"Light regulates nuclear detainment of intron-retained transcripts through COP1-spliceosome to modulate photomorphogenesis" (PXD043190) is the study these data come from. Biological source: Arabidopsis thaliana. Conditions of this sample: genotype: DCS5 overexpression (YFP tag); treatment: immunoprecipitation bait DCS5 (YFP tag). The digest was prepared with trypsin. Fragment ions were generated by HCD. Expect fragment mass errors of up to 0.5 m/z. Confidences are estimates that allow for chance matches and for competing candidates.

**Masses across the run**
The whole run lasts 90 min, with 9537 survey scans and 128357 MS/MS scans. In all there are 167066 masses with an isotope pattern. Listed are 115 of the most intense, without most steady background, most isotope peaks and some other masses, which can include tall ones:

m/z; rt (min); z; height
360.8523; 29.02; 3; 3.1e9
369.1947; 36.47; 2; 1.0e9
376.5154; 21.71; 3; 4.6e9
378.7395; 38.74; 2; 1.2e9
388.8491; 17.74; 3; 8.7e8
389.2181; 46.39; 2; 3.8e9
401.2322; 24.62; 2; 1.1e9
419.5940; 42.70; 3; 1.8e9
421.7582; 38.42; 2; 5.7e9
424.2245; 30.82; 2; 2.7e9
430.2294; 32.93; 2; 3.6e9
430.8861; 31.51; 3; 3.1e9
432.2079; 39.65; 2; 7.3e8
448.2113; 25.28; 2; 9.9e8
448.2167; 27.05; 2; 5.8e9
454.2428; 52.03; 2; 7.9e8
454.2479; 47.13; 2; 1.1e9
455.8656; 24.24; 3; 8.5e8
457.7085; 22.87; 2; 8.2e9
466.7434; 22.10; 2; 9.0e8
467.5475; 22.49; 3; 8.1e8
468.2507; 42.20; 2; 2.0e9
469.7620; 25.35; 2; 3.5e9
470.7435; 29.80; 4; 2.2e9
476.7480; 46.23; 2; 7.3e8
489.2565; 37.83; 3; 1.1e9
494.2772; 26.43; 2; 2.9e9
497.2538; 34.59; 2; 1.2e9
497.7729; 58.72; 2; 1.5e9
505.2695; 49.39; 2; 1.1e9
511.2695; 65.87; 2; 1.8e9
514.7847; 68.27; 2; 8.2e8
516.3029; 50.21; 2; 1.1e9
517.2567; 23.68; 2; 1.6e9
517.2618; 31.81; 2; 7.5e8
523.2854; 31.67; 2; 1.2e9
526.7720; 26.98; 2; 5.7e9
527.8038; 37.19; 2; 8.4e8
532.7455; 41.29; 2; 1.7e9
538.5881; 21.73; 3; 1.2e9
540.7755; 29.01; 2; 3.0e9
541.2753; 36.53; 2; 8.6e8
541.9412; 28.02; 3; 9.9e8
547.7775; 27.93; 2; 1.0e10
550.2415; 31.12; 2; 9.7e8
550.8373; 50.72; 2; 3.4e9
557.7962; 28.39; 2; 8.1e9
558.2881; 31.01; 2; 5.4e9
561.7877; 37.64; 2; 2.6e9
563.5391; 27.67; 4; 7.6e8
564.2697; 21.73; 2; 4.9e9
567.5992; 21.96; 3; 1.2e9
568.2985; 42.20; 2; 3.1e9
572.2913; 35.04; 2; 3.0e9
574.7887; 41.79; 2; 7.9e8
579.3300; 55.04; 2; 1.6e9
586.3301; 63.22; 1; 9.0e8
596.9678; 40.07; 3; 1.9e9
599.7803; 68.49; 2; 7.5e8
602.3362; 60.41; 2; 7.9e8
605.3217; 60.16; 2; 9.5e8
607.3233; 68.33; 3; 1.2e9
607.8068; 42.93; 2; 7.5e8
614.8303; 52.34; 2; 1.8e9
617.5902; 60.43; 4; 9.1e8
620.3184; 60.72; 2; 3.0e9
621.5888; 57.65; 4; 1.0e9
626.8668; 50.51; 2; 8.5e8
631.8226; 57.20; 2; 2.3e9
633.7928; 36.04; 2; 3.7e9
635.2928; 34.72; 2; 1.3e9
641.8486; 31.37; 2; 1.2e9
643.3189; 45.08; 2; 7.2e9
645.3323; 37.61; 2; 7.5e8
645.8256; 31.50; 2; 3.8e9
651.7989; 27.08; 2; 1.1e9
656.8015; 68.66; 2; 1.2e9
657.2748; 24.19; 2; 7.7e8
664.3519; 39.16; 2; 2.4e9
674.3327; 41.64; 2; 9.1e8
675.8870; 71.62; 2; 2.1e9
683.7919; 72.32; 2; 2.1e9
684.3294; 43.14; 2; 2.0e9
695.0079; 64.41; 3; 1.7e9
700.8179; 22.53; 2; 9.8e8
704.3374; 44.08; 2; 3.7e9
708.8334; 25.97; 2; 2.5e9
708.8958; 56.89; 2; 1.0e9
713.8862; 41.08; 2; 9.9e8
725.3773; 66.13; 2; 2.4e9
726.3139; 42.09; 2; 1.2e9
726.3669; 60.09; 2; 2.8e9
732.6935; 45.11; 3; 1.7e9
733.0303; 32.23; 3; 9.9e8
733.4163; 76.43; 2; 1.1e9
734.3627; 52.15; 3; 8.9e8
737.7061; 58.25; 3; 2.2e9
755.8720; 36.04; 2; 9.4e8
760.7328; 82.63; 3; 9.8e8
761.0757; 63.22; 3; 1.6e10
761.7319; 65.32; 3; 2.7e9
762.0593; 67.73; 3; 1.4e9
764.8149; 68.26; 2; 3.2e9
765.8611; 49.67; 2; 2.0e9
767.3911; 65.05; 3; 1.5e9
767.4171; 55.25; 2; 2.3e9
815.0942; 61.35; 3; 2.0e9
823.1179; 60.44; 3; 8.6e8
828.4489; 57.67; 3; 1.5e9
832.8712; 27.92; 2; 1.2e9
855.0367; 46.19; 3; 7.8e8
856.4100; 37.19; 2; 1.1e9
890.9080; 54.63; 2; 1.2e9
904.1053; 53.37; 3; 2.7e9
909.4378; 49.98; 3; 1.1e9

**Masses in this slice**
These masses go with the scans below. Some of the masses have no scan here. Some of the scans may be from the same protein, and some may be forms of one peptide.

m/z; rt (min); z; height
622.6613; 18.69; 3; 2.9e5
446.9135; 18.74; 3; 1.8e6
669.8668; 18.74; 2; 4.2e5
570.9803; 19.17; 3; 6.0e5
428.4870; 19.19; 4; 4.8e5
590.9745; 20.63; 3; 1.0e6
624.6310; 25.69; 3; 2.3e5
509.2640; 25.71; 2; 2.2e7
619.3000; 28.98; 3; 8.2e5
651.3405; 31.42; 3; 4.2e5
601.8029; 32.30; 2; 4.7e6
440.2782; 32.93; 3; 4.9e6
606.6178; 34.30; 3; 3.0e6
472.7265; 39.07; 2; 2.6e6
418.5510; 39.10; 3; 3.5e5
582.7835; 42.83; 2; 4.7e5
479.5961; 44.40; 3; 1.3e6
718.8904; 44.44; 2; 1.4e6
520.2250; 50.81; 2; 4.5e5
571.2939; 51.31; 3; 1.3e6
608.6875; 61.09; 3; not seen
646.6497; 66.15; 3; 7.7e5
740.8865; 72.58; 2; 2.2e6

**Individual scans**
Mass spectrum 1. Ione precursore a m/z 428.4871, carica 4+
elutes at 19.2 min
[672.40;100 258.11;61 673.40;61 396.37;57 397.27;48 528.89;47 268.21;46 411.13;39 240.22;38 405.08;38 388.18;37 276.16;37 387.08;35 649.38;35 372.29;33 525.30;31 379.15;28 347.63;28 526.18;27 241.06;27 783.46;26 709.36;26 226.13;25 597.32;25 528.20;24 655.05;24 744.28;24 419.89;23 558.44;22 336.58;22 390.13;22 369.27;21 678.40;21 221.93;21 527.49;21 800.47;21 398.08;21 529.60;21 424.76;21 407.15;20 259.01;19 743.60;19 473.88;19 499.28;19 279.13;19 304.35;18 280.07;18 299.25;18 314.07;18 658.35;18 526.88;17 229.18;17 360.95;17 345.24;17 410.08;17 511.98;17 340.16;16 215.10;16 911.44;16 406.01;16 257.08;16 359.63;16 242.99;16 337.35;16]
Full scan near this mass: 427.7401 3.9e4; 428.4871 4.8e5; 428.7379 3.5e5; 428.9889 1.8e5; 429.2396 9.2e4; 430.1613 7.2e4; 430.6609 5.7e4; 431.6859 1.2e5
What each peak is:
| m/z | ion |
|---|---|
| 276.16 | y2 |
| 405.08 | y3 |
| 672.40 | y6 |
| 800.47 | y7 |
| 529.60 | y9 2+ |
| 658.35 | y11 2+ |
| 743.60 | y13 2+ |
| 226.13 | b2 |
| 525.30 | b5 |
| 911.44 | b8 |
| 388.18 | y3-NH3 |
| 396.37 | b4 or y10 3+ |
Sequences that fit: {"KPAVEEEKKPAVEEK": "near certain"}
Protein: Plasma membrane-associated cation-binding protein 2 (PCAP2, Q9LU05)

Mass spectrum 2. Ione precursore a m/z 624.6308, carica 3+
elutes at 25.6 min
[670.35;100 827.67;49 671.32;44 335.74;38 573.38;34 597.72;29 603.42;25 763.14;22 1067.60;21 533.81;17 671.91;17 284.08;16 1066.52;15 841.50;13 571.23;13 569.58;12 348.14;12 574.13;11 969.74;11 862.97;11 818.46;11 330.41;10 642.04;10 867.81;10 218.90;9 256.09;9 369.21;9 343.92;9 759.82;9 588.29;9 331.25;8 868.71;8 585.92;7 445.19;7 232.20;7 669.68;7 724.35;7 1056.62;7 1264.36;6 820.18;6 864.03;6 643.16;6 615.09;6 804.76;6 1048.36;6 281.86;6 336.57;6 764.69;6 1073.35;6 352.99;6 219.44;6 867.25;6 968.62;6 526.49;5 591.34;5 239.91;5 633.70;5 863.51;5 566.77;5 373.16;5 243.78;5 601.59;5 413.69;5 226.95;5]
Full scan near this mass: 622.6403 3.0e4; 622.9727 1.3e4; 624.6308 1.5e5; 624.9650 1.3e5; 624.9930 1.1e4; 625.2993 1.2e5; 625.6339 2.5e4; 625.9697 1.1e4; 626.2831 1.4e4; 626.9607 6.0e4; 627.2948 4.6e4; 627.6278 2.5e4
What each peak is:
| m/z | ion |
|---|---|
| 573.38 | y6 |
| 670.35 | y7 |
| 335.74 | y7 2+ |
| 969.74 | y10 |
| 1066.52 | y11 |
| 533.81 | y11 2+ |
| 597.72 | y12 2+ |
| 763.14 | y15 2+ |
| 827.67 | y16 2+ |
| 862.97 | y17 2+ |
| 218.90 | b2 |
| 348.14 | b3 |
| 591.34 | b5 |
| 818.46 | y16-H2O 2+ |
| 445.19 | b4-NH3 |
| 671.32 | y7 isotope |
Sequences that fit: {"M(+15.99)AENESKPEGLPPSQGGK": "near certain"}
Protein: ADP-ribosylation factor GTPase-activating protein AGD7 (AGD7, O80925) (or a close relative)

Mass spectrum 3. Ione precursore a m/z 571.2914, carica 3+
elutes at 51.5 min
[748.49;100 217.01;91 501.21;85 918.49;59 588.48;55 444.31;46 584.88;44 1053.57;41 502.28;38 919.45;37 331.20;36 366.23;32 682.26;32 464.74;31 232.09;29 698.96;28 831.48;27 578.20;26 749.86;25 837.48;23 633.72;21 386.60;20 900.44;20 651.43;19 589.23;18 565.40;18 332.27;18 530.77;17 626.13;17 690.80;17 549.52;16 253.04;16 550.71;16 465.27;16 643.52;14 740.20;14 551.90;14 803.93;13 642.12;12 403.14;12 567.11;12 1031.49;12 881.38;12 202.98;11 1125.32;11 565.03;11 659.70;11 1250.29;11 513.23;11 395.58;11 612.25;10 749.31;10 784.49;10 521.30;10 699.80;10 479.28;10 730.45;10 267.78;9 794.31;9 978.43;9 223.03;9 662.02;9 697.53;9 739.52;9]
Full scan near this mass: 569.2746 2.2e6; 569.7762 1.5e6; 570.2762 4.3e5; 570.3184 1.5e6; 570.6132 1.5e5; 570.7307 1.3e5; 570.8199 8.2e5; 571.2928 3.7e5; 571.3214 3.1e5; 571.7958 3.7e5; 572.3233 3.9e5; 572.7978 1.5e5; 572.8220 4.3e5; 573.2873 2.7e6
What each peak is:
| m/z | ion |
|---|---|
| 232.09 | y2 |
| 331.20 | y3 |
| 444.31 | y4 |
| 501.21 | y5 |
| 588.48 | y6 |
| 831.48 | y9 |
| 918.49 | y10 |
| 1031.49 | y11 |
| 584.88 | y12 2+ |
| 698.96 | y14 2+ |
| 748.49 | y15 2+ |
| 217.01 | b2 |
| 794.31 | b7 |
| 881.38 | b8 |
| 1053.57 | b10 |
| 682.26 | b14-H2O 2+ |
| 565.40 | precursor-H2O 3+ |
| 502.28 | y5 isotope |
| 919.45 | y10 isotope |
Sequences that fit: {"SEVLDHLSGDASGIVGR": "near certain"}
Protein: Bifunctional fucokinase/GDP-fucose pyrophosphorylase (FKGP, Q9LNJ9)

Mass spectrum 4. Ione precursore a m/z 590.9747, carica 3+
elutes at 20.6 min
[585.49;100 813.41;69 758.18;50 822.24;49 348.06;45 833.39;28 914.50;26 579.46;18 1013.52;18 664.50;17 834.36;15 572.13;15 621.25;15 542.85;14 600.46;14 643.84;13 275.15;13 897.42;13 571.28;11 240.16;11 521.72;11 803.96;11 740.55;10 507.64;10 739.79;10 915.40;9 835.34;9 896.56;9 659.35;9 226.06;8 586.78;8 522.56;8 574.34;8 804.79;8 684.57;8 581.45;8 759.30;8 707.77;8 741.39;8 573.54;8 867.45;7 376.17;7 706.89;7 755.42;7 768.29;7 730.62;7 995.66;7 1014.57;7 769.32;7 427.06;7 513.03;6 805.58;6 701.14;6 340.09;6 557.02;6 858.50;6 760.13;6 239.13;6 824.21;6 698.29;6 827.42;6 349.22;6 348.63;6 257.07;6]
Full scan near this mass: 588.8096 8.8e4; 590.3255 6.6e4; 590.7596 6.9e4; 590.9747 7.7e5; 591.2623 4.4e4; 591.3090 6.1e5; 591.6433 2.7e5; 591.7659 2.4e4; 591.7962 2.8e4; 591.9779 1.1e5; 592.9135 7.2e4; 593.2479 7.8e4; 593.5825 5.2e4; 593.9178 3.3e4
What each peak is:
| m/z | ion |
|---|---|
| 376.17 | y3 |
| 1013.52 | y9 |
| 507.64 | y9 2+ |
| 557.02 | y10 2+ |
| 643.84 | y12 2+ |
| 822.24 | y15 2+ |
| 257.07 | b2 |
| 659.35 | b6 |
| 698.29 | b13 2+ |
| 755.42 | b14 2+ |
| 239.13 | b2-H2O |
| 240.16 | b2-NH3 |
| 803.96 | b15-H2O 2+ |
| 572.13 | b5 or y5 |
| 600.46 | y11 2+ or b11 2+ |
| 758.18 | b7 or y14 2+ |
| 897.42 | y8-NH3 or b9-NH3 |
| 914.50 | y8 or b9 |
| 1014.57 | y9 isotope |
Sequences that fit: {"KQNNSSVVGERPVNDK": "near certain"}
Protein: Protein REDUCED CHLOROPLAST COVERAGE 2 (REC2, F4JKH6)

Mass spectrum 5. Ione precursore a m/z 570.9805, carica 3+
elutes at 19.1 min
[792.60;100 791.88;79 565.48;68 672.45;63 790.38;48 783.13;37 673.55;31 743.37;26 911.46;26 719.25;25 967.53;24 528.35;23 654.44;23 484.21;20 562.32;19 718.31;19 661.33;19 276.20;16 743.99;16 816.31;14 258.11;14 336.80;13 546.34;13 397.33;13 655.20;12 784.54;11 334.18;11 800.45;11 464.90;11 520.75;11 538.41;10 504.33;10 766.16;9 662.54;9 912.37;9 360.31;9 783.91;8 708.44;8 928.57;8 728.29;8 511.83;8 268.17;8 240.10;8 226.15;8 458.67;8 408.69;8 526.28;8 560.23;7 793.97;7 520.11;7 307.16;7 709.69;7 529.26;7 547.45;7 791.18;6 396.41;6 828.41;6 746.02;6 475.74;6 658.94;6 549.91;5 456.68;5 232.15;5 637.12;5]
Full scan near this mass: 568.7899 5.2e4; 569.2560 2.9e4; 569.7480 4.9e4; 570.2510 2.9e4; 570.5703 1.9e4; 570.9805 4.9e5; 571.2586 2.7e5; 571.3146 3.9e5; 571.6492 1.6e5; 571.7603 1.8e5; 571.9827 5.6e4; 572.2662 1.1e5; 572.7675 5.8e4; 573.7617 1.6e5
The same neutral mass as scan 1, in a different charge state and at about the same time. The peaks in common include that scan's b2, b8, y2, y6, y7 and y13 2+.
What each peak is:
| m/z | ion |
|---|---|
| 276.20 | y2 |
| 504.33 | y4 |
| 672.45 | y6 |
| 336.80 | y6 2+ |
| 800.45 | y7 |
| 928.57 | y8 |
| 464.90 | y8 2+ |
| 743.37 | y13 2+ |
| 791.88 | y14 2+ |
| 226.15 | b2 |
| 911.46 | b8 |
| 718.31 | b13 2+ |
| 783.13 | b14 2+ |
| 258.11 | y2-H2O |
| 673.55 | y6 isotope |
| 912.37 | b8 isotope |
Sequences that fit: {"KPAVEEEKKPAVEEK": "near certain"}
Protein: Plasma membrane-associated cation-binding protein 2 (PCAP2, Q9LU05)

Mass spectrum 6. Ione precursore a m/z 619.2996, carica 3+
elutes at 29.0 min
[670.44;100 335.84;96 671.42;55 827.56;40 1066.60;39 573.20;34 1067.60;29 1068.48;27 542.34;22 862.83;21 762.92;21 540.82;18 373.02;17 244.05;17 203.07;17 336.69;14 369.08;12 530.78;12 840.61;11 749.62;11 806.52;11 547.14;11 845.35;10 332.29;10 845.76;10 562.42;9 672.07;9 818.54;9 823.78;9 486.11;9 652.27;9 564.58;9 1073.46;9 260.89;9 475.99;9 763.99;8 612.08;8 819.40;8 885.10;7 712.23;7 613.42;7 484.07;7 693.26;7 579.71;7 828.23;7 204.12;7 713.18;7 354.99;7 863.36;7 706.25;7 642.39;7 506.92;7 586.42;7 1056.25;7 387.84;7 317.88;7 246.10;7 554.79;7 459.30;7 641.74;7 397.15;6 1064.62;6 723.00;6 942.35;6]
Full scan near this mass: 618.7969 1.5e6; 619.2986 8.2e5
Against scan 2, the neutral mass is about 15.99 Da lighter. The peaks in common include that scan's y6, y7, y7 2+, y11, y15 2+, y16 2+ and y17 2+. Moved by the same mass: scan 2's b2 to 203.07, b3 to 332.29.
What each peak is:
| m/z | ion |
|---|---|
| 573.20 | y6 |
| 670.44 | y7 |
| 335.84 | y7 2+ |
| 840.61 | y9 |
| 1066.60 | y11 |
| 641.74 | y13 2+ |
| 706.25 | y14 2+ |
| 762.92 | y15 2+ |
| 827.56 | y16 2+ |
| 862.83 | y17 2+ |
| 203.07 | b2 |
| 332.29 | b3 |
| 1073.46 | b10 |
| 642.39 | b12 2+ |
| 459.30 | y5-NH3 |
| 613.42 | precursor-H2O 3+ |
| 671.42 | y7 isotope |
| 1067.60 | y11 isotope |
Sequences that fit: {"MAENESKPEGLPPSQGGK": "near certain"}
Protein: ADP-ribosylation factor GTPase-activating protein AGD7 (AGD7, O80925) (or a close relative)

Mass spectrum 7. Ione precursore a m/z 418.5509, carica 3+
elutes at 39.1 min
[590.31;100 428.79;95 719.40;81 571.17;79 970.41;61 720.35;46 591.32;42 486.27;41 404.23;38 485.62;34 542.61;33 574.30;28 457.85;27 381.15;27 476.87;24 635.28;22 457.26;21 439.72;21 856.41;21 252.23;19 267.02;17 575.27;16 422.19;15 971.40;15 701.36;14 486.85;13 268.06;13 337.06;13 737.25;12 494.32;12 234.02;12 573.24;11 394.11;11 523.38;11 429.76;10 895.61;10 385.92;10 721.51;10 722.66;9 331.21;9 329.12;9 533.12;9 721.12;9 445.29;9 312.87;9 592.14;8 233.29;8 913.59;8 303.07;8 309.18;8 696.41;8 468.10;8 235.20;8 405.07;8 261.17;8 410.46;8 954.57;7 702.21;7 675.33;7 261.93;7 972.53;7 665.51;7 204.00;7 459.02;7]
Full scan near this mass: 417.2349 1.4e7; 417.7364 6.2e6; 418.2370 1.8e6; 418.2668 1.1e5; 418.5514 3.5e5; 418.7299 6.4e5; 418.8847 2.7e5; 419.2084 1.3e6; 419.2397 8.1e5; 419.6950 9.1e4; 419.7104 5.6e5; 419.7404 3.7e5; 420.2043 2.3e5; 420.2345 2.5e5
What each peak is:
| m/z | ion |
|---|---|
| 303.07 | y2 |
| 404.23 | y3 |
| 590.31 | y4 |
| 719.40 | y5 |
| 856.41 | y6 |
| 428.79 | y6 2+ |
| 457.26 | y7 2+ |
| 970.41 | y8 |
| 485.62 | y8 2+ |
| 542.61 | y9 2+ |
| 571.17 | y10 2+ |
| 381.15 | y10 3+ |
| 573.24 | y4-NH3 |
| 701.36 | y5-H2O |
| 405.07 | y3 isotope |
| 591.32 | y4 isotope |
| 702.21 | y5-H2O isotope |
| 720.35 | y5 isotope |
| 971.40 | y8 isotope |
Sequences that fit: {"LGLGGHEWTQR": "near certain"}
Protein: Probable disease resistance protein At1g62630 (At1g62630, Q9SI85)

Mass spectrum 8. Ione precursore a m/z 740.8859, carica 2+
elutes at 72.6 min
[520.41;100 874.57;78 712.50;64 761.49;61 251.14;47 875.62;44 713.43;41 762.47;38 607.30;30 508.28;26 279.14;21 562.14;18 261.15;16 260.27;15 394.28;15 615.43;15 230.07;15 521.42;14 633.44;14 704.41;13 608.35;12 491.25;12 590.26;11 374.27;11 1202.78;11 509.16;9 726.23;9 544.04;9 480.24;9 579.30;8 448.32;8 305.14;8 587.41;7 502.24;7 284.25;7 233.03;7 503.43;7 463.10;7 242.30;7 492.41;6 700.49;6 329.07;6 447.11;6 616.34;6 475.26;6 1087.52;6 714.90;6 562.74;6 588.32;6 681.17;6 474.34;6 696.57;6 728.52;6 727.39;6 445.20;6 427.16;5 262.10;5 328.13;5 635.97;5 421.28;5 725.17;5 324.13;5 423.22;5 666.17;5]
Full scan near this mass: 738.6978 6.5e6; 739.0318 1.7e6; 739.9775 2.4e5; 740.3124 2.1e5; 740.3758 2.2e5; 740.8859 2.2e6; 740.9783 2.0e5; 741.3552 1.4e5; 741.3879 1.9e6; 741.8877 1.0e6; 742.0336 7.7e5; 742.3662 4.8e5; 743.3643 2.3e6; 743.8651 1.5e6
What each peak is:
| m/z | ion |
|---|---|
| 260.27 | y2 |
| 423.22 | y3 |
| 520.41 | y4 |
| 633.44 | y5 |
| 704.41 | y6 |
| 761.49 | y7 |
| 874.57 | y8 |
| 1202.78 | y11 |
| 279.14 | b2 |
| 394.28 | b3 |
| 508.28 | b4 |
| 607.30 | b5 |
| 242.30 | y2-H2O |
| 615.43 | y5-H2O |
| 261.15 | b2-H2O |
| 491.25 | b4-NH3 |
| 590.26 | b5-NH3 |
| 251.14 | a2 |
| 480.24 | a4 |
| 579.30 | a5 |
| 509.16 | b4 isotope |
| 521.42 | y4 isotope |
| 608.35 | b5 isotope |
| 762.47 | y7 isotope |
| 875.62 | y8 isotope |
Sequences that fit: {"DYDNVIGALPYLK": "near certain"}
Protein: Large ribosomal subunit protein bL35c (RPL35, Q8VZ55)

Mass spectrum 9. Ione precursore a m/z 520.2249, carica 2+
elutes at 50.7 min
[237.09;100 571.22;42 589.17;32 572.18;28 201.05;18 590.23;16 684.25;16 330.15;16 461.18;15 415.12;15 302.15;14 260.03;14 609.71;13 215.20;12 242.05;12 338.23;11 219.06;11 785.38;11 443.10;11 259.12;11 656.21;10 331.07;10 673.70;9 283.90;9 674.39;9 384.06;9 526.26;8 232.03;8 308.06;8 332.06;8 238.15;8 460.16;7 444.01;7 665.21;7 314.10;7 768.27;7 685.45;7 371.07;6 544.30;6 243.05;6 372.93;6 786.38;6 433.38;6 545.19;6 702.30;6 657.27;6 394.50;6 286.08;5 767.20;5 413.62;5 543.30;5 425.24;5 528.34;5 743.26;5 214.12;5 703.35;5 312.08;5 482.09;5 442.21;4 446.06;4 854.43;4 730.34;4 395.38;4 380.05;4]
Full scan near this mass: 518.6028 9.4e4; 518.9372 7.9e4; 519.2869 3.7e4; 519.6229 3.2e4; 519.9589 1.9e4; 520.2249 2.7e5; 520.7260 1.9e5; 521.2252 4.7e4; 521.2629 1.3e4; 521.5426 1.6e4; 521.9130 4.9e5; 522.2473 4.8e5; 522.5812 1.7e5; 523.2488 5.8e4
What each peak is:
| m/z | ion |
|---|---|
| 237.09 | y2 |
| 338.23 | y3 |
| 260.03 | b2 |
| 331.07 | b3 |
| 460.16 | b4 |
| 589.17 | b5 |
| 702.30 | b6 |
| 219.06 | y2-H2O |
| 242.05 | b2-H2O |
| 314.10 | b3-NH3 |
| 442.21 | b4-H2O |
| 443.10 | b4-NH3 |
| 571.22 | b5-H2O |
| 684.25 | b6-H2O |
| 785.38 | b7-H2O |
| 232.03 | a2 |
| 590.23 | b5 isotope |
Sequences that fit: {"QMAEEITSM": "near certain"}
Protein: F9L1.8 protein (FNRL, Q9XI55)

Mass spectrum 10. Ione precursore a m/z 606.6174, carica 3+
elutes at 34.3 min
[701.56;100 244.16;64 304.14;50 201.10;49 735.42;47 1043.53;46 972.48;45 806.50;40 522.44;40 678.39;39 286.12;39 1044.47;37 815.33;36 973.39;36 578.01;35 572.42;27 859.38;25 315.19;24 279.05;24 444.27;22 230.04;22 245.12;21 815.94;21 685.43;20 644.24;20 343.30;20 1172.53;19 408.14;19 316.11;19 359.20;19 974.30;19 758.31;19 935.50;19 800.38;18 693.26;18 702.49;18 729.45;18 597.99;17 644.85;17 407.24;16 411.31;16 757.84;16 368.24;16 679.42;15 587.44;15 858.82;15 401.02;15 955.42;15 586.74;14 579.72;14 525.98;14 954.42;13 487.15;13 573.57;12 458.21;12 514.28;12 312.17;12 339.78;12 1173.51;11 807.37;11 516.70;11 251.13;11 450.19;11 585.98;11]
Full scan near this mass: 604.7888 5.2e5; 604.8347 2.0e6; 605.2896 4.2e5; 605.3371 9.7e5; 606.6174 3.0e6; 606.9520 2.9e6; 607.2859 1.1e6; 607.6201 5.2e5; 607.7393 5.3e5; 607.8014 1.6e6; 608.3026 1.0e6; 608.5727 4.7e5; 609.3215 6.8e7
What each peak is:
| m/z | ion |
|---|---|
| 244.16 | y2 |
| 315.19 | y3 |
| 444.27 | y4 |
| 572.42 | y5 |
| 685.43 | y6 |
| 343.30 | y6 2+ |
| 800.38 | y7 |
| 458.21 | y8 2+ |
| 972.48 | y9 |
| 1043.53 | y10 |
| 522.44 | y10 2+ |
| 1172.53 | y11 |
| 586.74 | y11 2+ |
| 644.24 | y12 2+ |
| 701.56 | y13 2+ |
| 757.84 | y14 2+ |
| 815.33 | y15 2+ |
| 859.38 | y16 2+ |
| 304.14 | b3 |
| 806.50 | y15-H2O 2+ |
| 286.12 | b3-H2O |
| 573.57 | y5 isotope |
| 973.39 | y9 isotope |
| 1044.47 | y10 isotope |
| 1173.51 | y11 isotope |
Sequences that fit: {"TSDLNDEAGDDIKEAPK": "near certain"}
Protein: 14-3-3-like protein GF14 upsilon (GRF5, P42645)

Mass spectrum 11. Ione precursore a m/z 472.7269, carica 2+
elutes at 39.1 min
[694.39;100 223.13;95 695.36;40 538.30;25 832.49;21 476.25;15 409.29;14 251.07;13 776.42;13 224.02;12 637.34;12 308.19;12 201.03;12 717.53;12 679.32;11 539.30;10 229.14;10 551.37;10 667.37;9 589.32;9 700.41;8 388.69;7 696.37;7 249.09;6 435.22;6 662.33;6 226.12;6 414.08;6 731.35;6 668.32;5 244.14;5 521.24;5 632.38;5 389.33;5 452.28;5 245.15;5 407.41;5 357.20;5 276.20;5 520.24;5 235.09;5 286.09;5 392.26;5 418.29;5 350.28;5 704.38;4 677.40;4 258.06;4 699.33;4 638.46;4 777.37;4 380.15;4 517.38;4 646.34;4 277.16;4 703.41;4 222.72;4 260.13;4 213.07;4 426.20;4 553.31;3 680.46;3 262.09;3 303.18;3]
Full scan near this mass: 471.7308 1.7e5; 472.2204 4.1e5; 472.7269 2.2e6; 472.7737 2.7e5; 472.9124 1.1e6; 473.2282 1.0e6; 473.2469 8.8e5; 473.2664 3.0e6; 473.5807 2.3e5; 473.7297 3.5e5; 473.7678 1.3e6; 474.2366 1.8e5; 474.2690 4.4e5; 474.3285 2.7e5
What each peak is:
| m/z | ion |
|---|---|
| 262.09 | y2 |
| 409.29 | y3 |
| 538.30 | y4 |
| 637.34 | y5 |
| 694.39 | y6 |
| 251.07 | b2 |
| 308.19 | b3 |
| 244.14 | y2-H2O |
| 392.26 | y3-NH3 |
| 520.24 | y4-H2O |
| 521.24 | y4-NH3 |
| 677.40 | y6-NH3 |
| 223.13 | a2 |
| 539.30 | y4 isotope |
| 638.46 | y5 isotope |
| 695.36 | y6 isotope |
Sequences that fit: {"SYGVEFSR": "near certain"}
Protein: Prohibitin-3, mitochondrial (PHB3, O04331)

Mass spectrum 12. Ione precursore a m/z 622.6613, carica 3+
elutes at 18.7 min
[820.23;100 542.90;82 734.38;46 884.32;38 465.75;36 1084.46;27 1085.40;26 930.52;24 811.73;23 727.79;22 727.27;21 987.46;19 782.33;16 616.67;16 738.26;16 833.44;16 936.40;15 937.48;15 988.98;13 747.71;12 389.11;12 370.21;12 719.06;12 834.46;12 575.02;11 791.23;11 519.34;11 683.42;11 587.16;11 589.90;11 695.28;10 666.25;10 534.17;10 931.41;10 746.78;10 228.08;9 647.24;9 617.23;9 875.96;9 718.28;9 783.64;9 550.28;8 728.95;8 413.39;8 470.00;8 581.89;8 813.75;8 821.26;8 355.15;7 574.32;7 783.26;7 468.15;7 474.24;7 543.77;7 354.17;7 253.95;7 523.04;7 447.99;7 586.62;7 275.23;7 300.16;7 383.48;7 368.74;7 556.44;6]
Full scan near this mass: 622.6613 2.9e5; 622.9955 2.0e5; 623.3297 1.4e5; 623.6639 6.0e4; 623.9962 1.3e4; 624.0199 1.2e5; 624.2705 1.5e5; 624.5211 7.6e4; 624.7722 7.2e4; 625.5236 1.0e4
What each peak is:
| m/z | ion |
|---|---|
| 275.23 | y2 |
| 389.11 | y3 |
| 647.24 | y5 |
| 734.38 | y6 |
| 833.44 | y7 |
| 930.52 | y8 |
| 465.75 | y8 2+ |
| 987.46 | y9 |
| 1084.46 | y10 |
| 542.90 | y10 2+ |
| 586.62 | y11 2+ |
| 727.79 | y14 2+ |
| 791.23 | y15 2+ |
| 820.23 | y16 2+ |
| 884.32 | y17 2+ |
| 589.90 | y17 3+ |
| 228.08 | b2 |
| 413.39 | b4 |
| 695.28 | b7 |
| 782.33 | b8 |
| 936.40 | b10 |
| 550.28 | b6-NH3 |
| 616.67 | precursor-H2O 3+ |
| 783.26 | b8 isotope |
| 931.41 | y8 isotope |
Sequences that fit: {"VKGKPGQSPGPVSEENQK": "near certain"}
Protein: Protein REDUCED CHLOROPLAST COVERAGE 2 (REC2, F4JKH6)

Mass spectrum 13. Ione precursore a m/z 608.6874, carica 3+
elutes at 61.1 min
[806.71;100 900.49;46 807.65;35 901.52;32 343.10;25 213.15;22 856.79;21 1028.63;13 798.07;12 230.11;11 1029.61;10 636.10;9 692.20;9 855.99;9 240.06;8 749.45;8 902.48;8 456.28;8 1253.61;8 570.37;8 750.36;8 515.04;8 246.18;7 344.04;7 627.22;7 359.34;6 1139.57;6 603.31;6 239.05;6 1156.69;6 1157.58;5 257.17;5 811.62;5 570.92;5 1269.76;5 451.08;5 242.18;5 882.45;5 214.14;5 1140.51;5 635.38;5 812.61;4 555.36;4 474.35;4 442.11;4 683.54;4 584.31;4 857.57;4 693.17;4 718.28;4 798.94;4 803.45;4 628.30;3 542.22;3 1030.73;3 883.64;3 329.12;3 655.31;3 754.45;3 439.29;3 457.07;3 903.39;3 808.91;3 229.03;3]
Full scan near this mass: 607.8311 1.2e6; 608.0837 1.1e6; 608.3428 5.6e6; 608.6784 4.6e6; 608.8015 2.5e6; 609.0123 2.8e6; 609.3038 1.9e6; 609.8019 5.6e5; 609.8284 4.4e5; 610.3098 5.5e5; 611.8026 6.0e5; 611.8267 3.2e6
What each peak is:
| m/z | ion |
|---|---|
| 246.18 | y2 |
| 359.34 | y3 |
| 474.35 | y4 |
| 603.31 | y5 |
| 803.45 | y7 |
| 900.49 | y8 |
| 1028.63 | y9 |
| 515.04 | y9 2+ |
| 1156.69 | y10 |
| 1269.76 | y11 |
| 635.38 | y11 2+ |
| 692.20 | y12 2+ |
| 749.45 | y13 2+ |
| 806.71 | y14 2+ |
| 855.99 | y15 2+ |
| 213.15 | b2 |
| 555.36 | b5 |
| 456.28 | y4-H2O |
| 901.52 | y8 isotope |
| 1029.61 | y9 isotope |
Sequences that fit: {"LVNDLLQKPTVEDLVK": "near certain"}
Protein: Bifunctional fucokinase/GDP-fucose pyrophosphorylase (FKGP, Q9LNJ9)

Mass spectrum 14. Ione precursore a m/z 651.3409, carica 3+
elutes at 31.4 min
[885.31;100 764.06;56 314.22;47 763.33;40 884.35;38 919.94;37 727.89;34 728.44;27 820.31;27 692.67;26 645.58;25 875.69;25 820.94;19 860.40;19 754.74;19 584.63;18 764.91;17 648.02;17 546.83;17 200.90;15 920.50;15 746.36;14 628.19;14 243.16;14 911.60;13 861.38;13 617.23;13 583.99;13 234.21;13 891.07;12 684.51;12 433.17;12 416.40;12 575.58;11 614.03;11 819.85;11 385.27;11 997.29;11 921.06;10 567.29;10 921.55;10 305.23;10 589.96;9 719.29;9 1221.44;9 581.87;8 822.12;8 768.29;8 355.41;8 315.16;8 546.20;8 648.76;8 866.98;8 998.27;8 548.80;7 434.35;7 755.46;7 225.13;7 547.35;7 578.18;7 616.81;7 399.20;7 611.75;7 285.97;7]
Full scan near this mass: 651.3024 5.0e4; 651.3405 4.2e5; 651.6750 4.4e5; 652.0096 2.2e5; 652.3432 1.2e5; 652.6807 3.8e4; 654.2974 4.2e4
What each peak is:
| m/z | ion |
|---|---|
| 234.21 | y2 |
| 305.23 | y3 |
| 433.17 | y4 |
| 546.20 | y5 |
| 617.23 | y6 |
| 746.36 | y7 |
| 860.40 | y8 |
| 997.29 | y9 |
| 628.19 | y11 2+ |
| 692.67 | y12 2+ |
| 727.89 | y13 2+ |
| 763.33 | y14 2+ |
| 820.31 | y15 2+ |
| 884.35 | y16 2+ |
| 919.94 | y17 2+ |
| 314.22 | b3 |
| 546.83 | b10 2+ |
| 285.97 | a3 |
| 399.20 | a4 |
| 645.58 | precursor-H2O 3+ |
| 861.38 | y8 isotope |
| 998.27 | y9 isotope |
Sequences that fit: {"LAELAAEKEHNEAIQASK": "near certain"}
Protein: hypothetical protein (AT9943_LOCUS7035, A0A7G2E9Y2)

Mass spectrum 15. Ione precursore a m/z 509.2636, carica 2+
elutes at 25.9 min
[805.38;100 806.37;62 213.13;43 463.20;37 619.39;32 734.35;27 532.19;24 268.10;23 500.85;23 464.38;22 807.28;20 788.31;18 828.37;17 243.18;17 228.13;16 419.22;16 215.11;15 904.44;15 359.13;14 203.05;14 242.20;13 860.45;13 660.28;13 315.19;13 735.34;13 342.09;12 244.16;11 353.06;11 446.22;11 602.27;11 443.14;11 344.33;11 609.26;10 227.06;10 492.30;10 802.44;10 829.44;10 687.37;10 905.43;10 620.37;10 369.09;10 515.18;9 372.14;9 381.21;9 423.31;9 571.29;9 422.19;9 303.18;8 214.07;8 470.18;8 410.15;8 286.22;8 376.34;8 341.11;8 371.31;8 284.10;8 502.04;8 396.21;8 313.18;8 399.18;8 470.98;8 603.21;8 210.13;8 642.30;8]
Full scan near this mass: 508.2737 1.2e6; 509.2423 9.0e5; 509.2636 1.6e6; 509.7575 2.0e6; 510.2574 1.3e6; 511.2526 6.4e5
What each peak is:
| m/z | ion |
|---|---|
| 376.34 | y3 |
| 463.20 | y4 |
| 619.39 | y6 |
| 734.35 | y7 |
| 805.38 | y8 |
| 904.44 | y9 |
| 213.13 | b2 |
| 284.10 | b3 |
| 399.18 | b4 |
| 642.30 | b7 |
| 446.22 | y4-NH3 |
| 602.27 | y6-NH3 |
| 788.31 | y8-NH3 |
| 381.21 | b4-H2O |
| 371.31 | a4 |
| 620.37 | y6 isotope |
| 735.34 | y7 isotope |
| 806.37 | y8 isotope |
| 905.43 | y9 isotope |
Sequences that fit: {"LVADGVSNDK": "near certain"}
Protein: F9L1.8 protein (FNRL, Q9XI55)

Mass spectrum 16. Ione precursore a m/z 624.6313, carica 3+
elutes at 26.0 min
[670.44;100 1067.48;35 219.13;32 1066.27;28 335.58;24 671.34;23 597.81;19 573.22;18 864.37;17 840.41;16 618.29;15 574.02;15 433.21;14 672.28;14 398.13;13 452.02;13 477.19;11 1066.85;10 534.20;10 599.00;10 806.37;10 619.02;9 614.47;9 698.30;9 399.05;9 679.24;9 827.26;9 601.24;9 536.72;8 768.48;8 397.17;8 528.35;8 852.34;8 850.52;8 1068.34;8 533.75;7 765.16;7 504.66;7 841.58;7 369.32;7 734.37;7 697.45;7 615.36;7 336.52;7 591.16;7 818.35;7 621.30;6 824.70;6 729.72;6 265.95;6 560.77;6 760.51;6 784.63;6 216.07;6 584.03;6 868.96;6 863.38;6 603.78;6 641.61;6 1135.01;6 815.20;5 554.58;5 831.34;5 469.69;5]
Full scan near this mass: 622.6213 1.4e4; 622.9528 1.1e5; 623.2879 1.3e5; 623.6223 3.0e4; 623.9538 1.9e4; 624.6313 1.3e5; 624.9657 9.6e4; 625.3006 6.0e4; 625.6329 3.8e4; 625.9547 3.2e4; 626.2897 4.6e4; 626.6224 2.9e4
Same precursor as scan 2 and at about the same time. Shared peaks include scan 2's b2, b5, y7, y11 2+, y12 2+ and y16 2+.
What each peak is:
| m/z | ion |
|---|---|
| 670.44 | y7 |
| 840.41 | y9 |
| 534.20 | y11 2+ |
| 597.81 | y12 2+ |
| 827.26 | y16 2+ |
| 219.13 | b2 |
| 591.16 | b5 |
| 573.22 | y6 or b5-H2O |
| 806.37 | b7 or b15 2+ |
| 619.02 | precursor-H2O 3+ |
| 671.34 | y7 isotope |
| 841.58 | y9 isotope |
Sequences that fit: {"M(+15.99)AENESKPEGLPPSQGGK": "near certain"}
Protein: ADP-ribosylation factor GTPase-activating protein AGD7 (AGD7, O80925) (or a close relative)

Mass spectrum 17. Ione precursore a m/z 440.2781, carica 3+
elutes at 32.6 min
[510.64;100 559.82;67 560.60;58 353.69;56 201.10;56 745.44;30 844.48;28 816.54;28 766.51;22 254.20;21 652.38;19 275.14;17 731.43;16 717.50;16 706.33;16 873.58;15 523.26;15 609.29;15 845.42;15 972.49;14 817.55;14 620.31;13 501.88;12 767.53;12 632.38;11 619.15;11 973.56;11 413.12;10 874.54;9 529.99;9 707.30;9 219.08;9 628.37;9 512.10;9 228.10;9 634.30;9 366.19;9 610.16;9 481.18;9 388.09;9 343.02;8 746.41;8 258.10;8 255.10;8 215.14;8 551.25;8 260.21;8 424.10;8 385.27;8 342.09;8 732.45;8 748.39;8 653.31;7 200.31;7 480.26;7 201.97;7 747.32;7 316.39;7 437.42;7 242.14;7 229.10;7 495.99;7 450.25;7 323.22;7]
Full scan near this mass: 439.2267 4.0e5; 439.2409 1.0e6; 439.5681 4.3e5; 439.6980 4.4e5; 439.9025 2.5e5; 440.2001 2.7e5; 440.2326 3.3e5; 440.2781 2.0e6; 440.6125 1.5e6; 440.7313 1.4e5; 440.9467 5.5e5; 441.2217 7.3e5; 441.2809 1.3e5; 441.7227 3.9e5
What each peak is:
| m/z | ion |
|---|---|
| 219.08 | y2 |
| 510.64 | y9 2+ |
| 437.42 | b4 |
| 706.33 | b6 |
| 353.69 | b6 2+ |
| 201.10 | y2-H2O |
| 707.30 | b6 isotope |
Sequences that fit: {"VVTHLRLPIAIS": "very likely", "SIVPRPPPSLKK": "long shot"}
Protein: Putative RNA polymerase II subunit B1 CTD phosphatase RPAP2 homolog (At5g26760, F4K1B1)

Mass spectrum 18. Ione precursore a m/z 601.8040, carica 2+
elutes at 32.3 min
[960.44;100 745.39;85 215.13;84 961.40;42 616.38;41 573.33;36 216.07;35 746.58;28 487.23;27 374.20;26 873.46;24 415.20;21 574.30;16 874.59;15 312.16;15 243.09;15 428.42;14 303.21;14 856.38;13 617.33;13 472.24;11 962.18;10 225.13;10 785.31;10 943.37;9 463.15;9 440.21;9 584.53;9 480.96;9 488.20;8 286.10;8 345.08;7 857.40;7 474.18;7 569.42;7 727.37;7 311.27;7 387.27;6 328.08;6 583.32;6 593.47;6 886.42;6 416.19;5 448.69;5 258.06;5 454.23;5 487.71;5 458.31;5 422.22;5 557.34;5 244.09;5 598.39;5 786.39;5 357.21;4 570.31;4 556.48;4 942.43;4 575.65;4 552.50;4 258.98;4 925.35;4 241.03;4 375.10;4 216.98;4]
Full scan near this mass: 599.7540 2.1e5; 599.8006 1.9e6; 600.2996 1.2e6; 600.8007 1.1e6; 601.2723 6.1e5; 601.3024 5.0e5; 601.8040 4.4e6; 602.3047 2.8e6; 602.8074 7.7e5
What each peak is:
| m/z | ion |
|---|---|
| 303.21 | y2 |
| 374.20 | y3 |
| 487.23 | y4 |
| 616.38 | y5 |
| 745.39 | y6 |
| 873.46 | y7 |
| 960.44 | y8 |
| 480.96 | y8 2+ |
| 243.09 | b2 |
| 458.31 | b4 |
| 286.10 | y2-NH3 |
| 357.21 | y3-NH3 |
| 598.39 | y5-H2O |
| 727.37 | y6-H2O |
| 856.38 | y7-NH3 |
| 942.43 | y8-H2O |
| 943.37 | y8-NH3 |
| 225.13 | b2-H2O |
| 312.16 | b3-H2O |
| 440.21 | b4-H2O |
| 215.13 | a2 |
| 375.10 | y3 isotope |
| 617.33 | y5 isotope |
| 746.58 | y6 isotope |
| 857.40 | y7-NH3 isotope |
| 874.59 | y7 isotope |
| 961.40 | y8 isotope |
Sequences that fit: {"EISQEELAQR": "near certain"}
Protein: Protein REDUCED CHLOROPLAST COVERAGE 2 (REC2, F4JKH6)

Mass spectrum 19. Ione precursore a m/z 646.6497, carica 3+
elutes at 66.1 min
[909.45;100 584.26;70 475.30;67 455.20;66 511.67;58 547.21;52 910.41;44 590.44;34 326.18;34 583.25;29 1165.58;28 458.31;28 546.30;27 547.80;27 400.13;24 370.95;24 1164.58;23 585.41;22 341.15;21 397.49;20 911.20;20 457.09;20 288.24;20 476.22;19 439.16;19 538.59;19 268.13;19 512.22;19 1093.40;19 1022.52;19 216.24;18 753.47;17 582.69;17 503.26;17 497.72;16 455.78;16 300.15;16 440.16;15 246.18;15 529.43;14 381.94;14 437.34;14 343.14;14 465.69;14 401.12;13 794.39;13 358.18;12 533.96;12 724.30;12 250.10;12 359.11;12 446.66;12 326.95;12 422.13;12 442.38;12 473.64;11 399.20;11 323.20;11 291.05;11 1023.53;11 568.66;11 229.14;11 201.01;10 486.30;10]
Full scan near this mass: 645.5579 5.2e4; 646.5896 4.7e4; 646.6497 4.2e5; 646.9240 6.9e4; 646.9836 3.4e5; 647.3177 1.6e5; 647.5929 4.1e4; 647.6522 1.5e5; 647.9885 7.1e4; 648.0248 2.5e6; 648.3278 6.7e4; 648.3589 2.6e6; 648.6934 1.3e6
What each peak is:
| m/z | ion |
|---|---|
| 291.05 | y3 |
| 475.30 | y5 |
| 546.30 | y6 |
| 323.20 | b3 |
| 437.34 | b4 |
| 584.26 | b5 |
| 341.15 | b6 2+ |
| 794.39 | b7 |
| 909.45 | b8 |
| 455.20 | b8 2+ |
| 1022.52 | b9 |
| 511.67 | b9 2+ |
| 547.21 | b10 2+ |
| 1164.58 | b11 |
| 476.22 | y5 isotope |
| 585.41 | b5 isotope |
| 910.41 | b8 isotope |
| 1023.53 | b9 isotope |
Sequences that fit: {"NAHNFPLDLAAVEAPSTNG": "near certain"}
Protein: Photosystem II protein D1 (psbA, P83755)

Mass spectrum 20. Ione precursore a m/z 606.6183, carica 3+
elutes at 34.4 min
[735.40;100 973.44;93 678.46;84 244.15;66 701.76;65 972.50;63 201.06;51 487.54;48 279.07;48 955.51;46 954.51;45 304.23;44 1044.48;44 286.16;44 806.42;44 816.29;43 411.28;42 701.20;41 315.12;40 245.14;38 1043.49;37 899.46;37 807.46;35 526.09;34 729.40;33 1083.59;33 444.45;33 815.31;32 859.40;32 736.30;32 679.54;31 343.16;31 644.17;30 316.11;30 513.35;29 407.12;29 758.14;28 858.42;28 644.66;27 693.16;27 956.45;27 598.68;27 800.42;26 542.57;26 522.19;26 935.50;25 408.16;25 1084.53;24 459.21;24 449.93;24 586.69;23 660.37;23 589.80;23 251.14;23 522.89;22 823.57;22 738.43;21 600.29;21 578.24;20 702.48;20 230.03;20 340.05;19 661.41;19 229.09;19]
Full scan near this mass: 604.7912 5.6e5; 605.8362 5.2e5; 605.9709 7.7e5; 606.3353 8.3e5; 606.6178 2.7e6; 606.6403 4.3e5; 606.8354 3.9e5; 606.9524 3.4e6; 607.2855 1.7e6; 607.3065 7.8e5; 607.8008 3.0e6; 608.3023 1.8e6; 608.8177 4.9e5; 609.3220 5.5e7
Same precursor as scan 10 and at about the same time. The peaks in common include that scan's y9, y10, y10 2+, y11 2+, y12 2+, y13 2+, y14 2+ and y15 2+.
What each peak is:
| m/z | ion |
|---|---|
| 244.15 | y2 |
| 315.12 | y3 |
| 800.42 | y7 |
| 972.50 | y9 |
| 1043.49 | y10 |
| 522.19 | y10 2+ |
| 586.69 | y11 2+ |
| 644.17 | y12 2+ |
| 701.76 | y13 2+ |
| 758.14 | y14 2+ |
| 815.31 | y15 2+ |
| 304.23 | b3 |
| 513.35 | y10-H2O 2+ or b5-H2O |
Sequences that fit: {"TSDLNDEAGDDIKEAPK": "near certain"}
Protein: 14-3-3-like protein GF14 upsilon (GRF5, P42645)

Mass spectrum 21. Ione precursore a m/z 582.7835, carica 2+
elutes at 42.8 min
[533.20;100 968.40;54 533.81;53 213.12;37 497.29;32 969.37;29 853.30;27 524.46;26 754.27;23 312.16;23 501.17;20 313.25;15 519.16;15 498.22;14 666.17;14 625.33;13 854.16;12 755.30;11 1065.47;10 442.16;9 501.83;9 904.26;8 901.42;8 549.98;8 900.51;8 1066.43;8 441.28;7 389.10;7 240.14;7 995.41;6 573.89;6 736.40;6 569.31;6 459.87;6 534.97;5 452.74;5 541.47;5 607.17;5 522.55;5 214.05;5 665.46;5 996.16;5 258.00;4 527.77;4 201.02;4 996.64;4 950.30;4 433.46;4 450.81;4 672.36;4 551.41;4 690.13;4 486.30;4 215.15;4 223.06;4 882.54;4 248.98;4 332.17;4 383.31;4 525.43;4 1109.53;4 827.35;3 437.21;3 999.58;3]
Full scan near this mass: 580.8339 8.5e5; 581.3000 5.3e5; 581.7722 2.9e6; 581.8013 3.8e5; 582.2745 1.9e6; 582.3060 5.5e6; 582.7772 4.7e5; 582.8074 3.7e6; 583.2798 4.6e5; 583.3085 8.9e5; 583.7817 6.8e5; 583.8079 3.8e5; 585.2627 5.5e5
What each peak is:
| m/z | ion |
|---|---|
| 497.29 | y4 |
| 625.33 | y5 |
| 754.27 | y6 |
| 853.30 | y7 |
| 968.40 | y8 |
| 1065.47 | y9 |
| 533.20 | y9 2+ |
| 312.16 | b3 |
| 999.58 | b9 |
| 736.40 | y6-H2O |
| 524.46 | y9-H2O 2+ |
| 573.89 | precursor-H2O 2+ |
| 498.22 | y4 isotope |
| 755.30 | y6 isotope |
| 854.16 | y7 isotope |
| 969.37 | y8 isotope |
| 1066.43 | y9 isotope |
Sequences that fit: {"VPDVEKPSFM(+15.99)": "near certain"}
Protein: F9L1.8 protein (FNRL, Q9XI55)

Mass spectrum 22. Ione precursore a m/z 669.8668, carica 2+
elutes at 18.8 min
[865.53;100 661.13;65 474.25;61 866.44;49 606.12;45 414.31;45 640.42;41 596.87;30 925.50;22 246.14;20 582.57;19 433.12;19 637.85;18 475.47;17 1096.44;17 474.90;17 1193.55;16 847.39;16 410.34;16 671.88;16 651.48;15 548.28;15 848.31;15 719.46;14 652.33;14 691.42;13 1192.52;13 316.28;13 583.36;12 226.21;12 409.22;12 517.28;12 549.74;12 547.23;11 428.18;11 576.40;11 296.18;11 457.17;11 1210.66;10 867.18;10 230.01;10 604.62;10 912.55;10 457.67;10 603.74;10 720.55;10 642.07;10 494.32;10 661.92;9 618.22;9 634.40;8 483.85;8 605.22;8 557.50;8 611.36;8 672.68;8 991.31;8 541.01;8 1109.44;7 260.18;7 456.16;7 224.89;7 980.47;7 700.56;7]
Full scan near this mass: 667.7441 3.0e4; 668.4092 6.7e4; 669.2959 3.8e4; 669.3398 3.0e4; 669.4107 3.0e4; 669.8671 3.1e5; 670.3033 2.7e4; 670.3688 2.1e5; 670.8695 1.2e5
What each peak is:
| m/z | ion |
|---|---|
| 246.14 | y2 |
| 414.31 | y4 |
| 640.42 | y6 |
| 865.53 | y8 |
| 980.47 | y9 |
| 1210.66 | y11 |
| 606.12 | y11 2+ |
| 474.25 | b4 |
| 925.50 | b8 |
| 456.16 | b4-H2O |
| 457.17 | b4-NH3 |
| 596.87 | b11 2+ or y11-H2O 2+ |
| 661.13 | precursor-H2O 2+ |
| 866.44 | y8 isotope |
Sequences that fit: {"KTEDPKPEPAVK": "near certain"}
Protein: Protein REDUCED CHLOROPLAST COVERAGE 2 (REC2, F4JKH6)

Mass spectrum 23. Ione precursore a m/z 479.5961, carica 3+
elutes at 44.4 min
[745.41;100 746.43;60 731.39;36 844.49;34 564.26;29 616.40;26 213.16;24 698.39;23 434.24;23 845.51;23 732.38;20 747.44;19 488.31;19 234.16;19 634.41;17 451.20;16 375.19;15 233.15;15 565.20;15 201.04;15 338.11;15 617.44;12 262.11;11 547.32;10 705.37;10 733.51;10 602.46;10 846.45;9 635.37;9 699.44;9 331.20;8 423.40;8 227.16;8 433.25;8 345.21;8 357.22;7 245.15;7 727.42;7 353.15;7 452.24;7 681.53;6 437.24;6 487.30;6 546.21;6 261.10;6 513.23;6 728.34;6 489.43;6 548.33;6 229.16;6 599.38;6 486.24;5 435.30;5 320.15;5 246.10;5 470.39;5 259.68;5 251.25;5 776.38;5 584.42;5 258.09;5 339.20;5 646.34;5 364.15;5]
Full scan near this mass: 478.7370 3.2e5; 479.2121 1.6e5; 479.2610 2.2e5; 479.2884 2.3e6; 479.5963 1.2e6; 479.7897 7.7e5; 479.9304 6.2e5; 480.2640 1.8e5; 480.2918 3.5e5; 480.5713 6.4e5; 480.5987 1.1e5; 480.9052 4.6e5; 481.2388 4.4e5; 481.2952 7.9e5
What each peak is:
| m/z | ion |
|---|---|
| 234.16 | y2 |
| 434.24 | y4 |
| 547.32 | y5 |
| 634.41 | y6 |
| 705.37 | y7 |
| 353.15 | y7 2+ |
| 776.38 | y8 |
| 201.04 | b2 |
| 338.11 | b3 |
| 451.20 | b4 |
| 564.26 | b5 |
| 331.20 | b6 2+ |
| 602.46 | b12 2+ |
| 345.21 | y3-H2O |
| 320.15 | b3-H2O |
| 433.25 | b4-H2O |
| 435.30 | y4 isotope |
| 452.24 | b4 isotope |
Sequences that fit: {"EAHLIPAASLAESK": "near certain"}
Protein: 14-3-3-like protein GF14 upsilon (GRF5, P42645)

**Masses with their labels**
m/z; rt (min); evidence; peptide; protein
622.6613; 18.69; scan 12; VKGKPGQSPGPVSEENQK; REC2
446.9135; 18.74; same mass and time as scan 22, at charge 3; KTEDPKPEPAVK; REC2
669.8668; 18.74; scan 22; KTEDPKPEPAVK; REC2
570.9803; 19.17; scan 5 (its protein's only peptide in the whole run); KPAVEEEKKPAVEEK; PCAP2 (rests on one peptide)
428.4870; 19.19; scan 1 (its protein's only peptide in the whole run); KPAVEEEKKPAVEEK; PCAP2 (rests on one peptide)
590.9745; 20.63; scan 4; KQNNSSVVGERPVNDK; REC2
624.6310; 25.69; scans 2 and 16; M(+15.99)AENESKPEGLPPSQGGK; AGD7 (or a close relative)
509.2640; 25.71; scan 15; LVADGVSNDK; FNRL
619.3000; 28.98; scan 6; MAENESKPEGLPPSQGGK; AGD7 (or a close relative)
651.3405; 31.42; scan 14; LAELAAEKEHNEAIQASK; hypothetical protein (A0A7G2E9Y2)
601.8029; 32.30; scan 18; EISQEELAQR; REC2
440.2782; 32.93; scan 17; VVTHLRLPIAIS; At5g26760
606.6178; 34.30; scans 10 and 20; TSDLNDEAGDDIKEAPK; GRF5
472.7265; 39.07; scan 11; SYGVEFSR; PHB3
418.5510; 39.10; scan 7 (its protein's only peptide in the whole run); LGLGGHEWTQR; At1g62630 (rests on one peptide)
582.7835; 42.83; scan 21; VPDVEKPSFM(+15.99); FNRL
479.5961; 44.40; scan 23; EAHLIPAASLAESK; GRF5
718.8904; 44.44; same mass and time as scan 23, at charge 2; EAHLIPAASLAESK; GRF5
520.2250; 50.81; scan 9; QMAEEITSM; FNRL
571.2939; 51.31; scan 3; SEVLDHLSGDASGIVGR; FKGP
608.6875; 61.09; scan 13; LVNDLLQKPTVEDLVK; FKGP
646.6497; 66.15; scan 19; NAHNFPLDLAAVEAPSTNG; psbA
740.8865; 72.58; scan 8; DYDNVIGALPYLK; RPL35

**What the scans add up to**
- Scans 3 and 13: 2 peptides of Bifunctional fucokinase/GDP-fucose pyrophosphorylase (FKGP, Q9LNJ9). These scans cover residues 244-259 and 360-376 of its 1055 residues.
- Scans 4, 12, 18 and 22: 4 peptides of Protein REDUCED CHLOROPLAST COVERAGE 2 (REC2, F4JKH6). These scans cover residues 448-457, 604-615, 1167-1184 and 1325-1340 of its 1819 residues.
- Scans 9, 15 and 21: 3 peptides of F9L1.8 protein (FNRL, Q9XI55). These scans cover residues 101-110 and 272-290 of its 295 residues.
- Scans 10, 20 and 23: 2 peptides of 14-3-3-like protein GF14 upsilon (GRF5, P42645). These scans cover residues 110-123 and 237-253 of its 268 residues.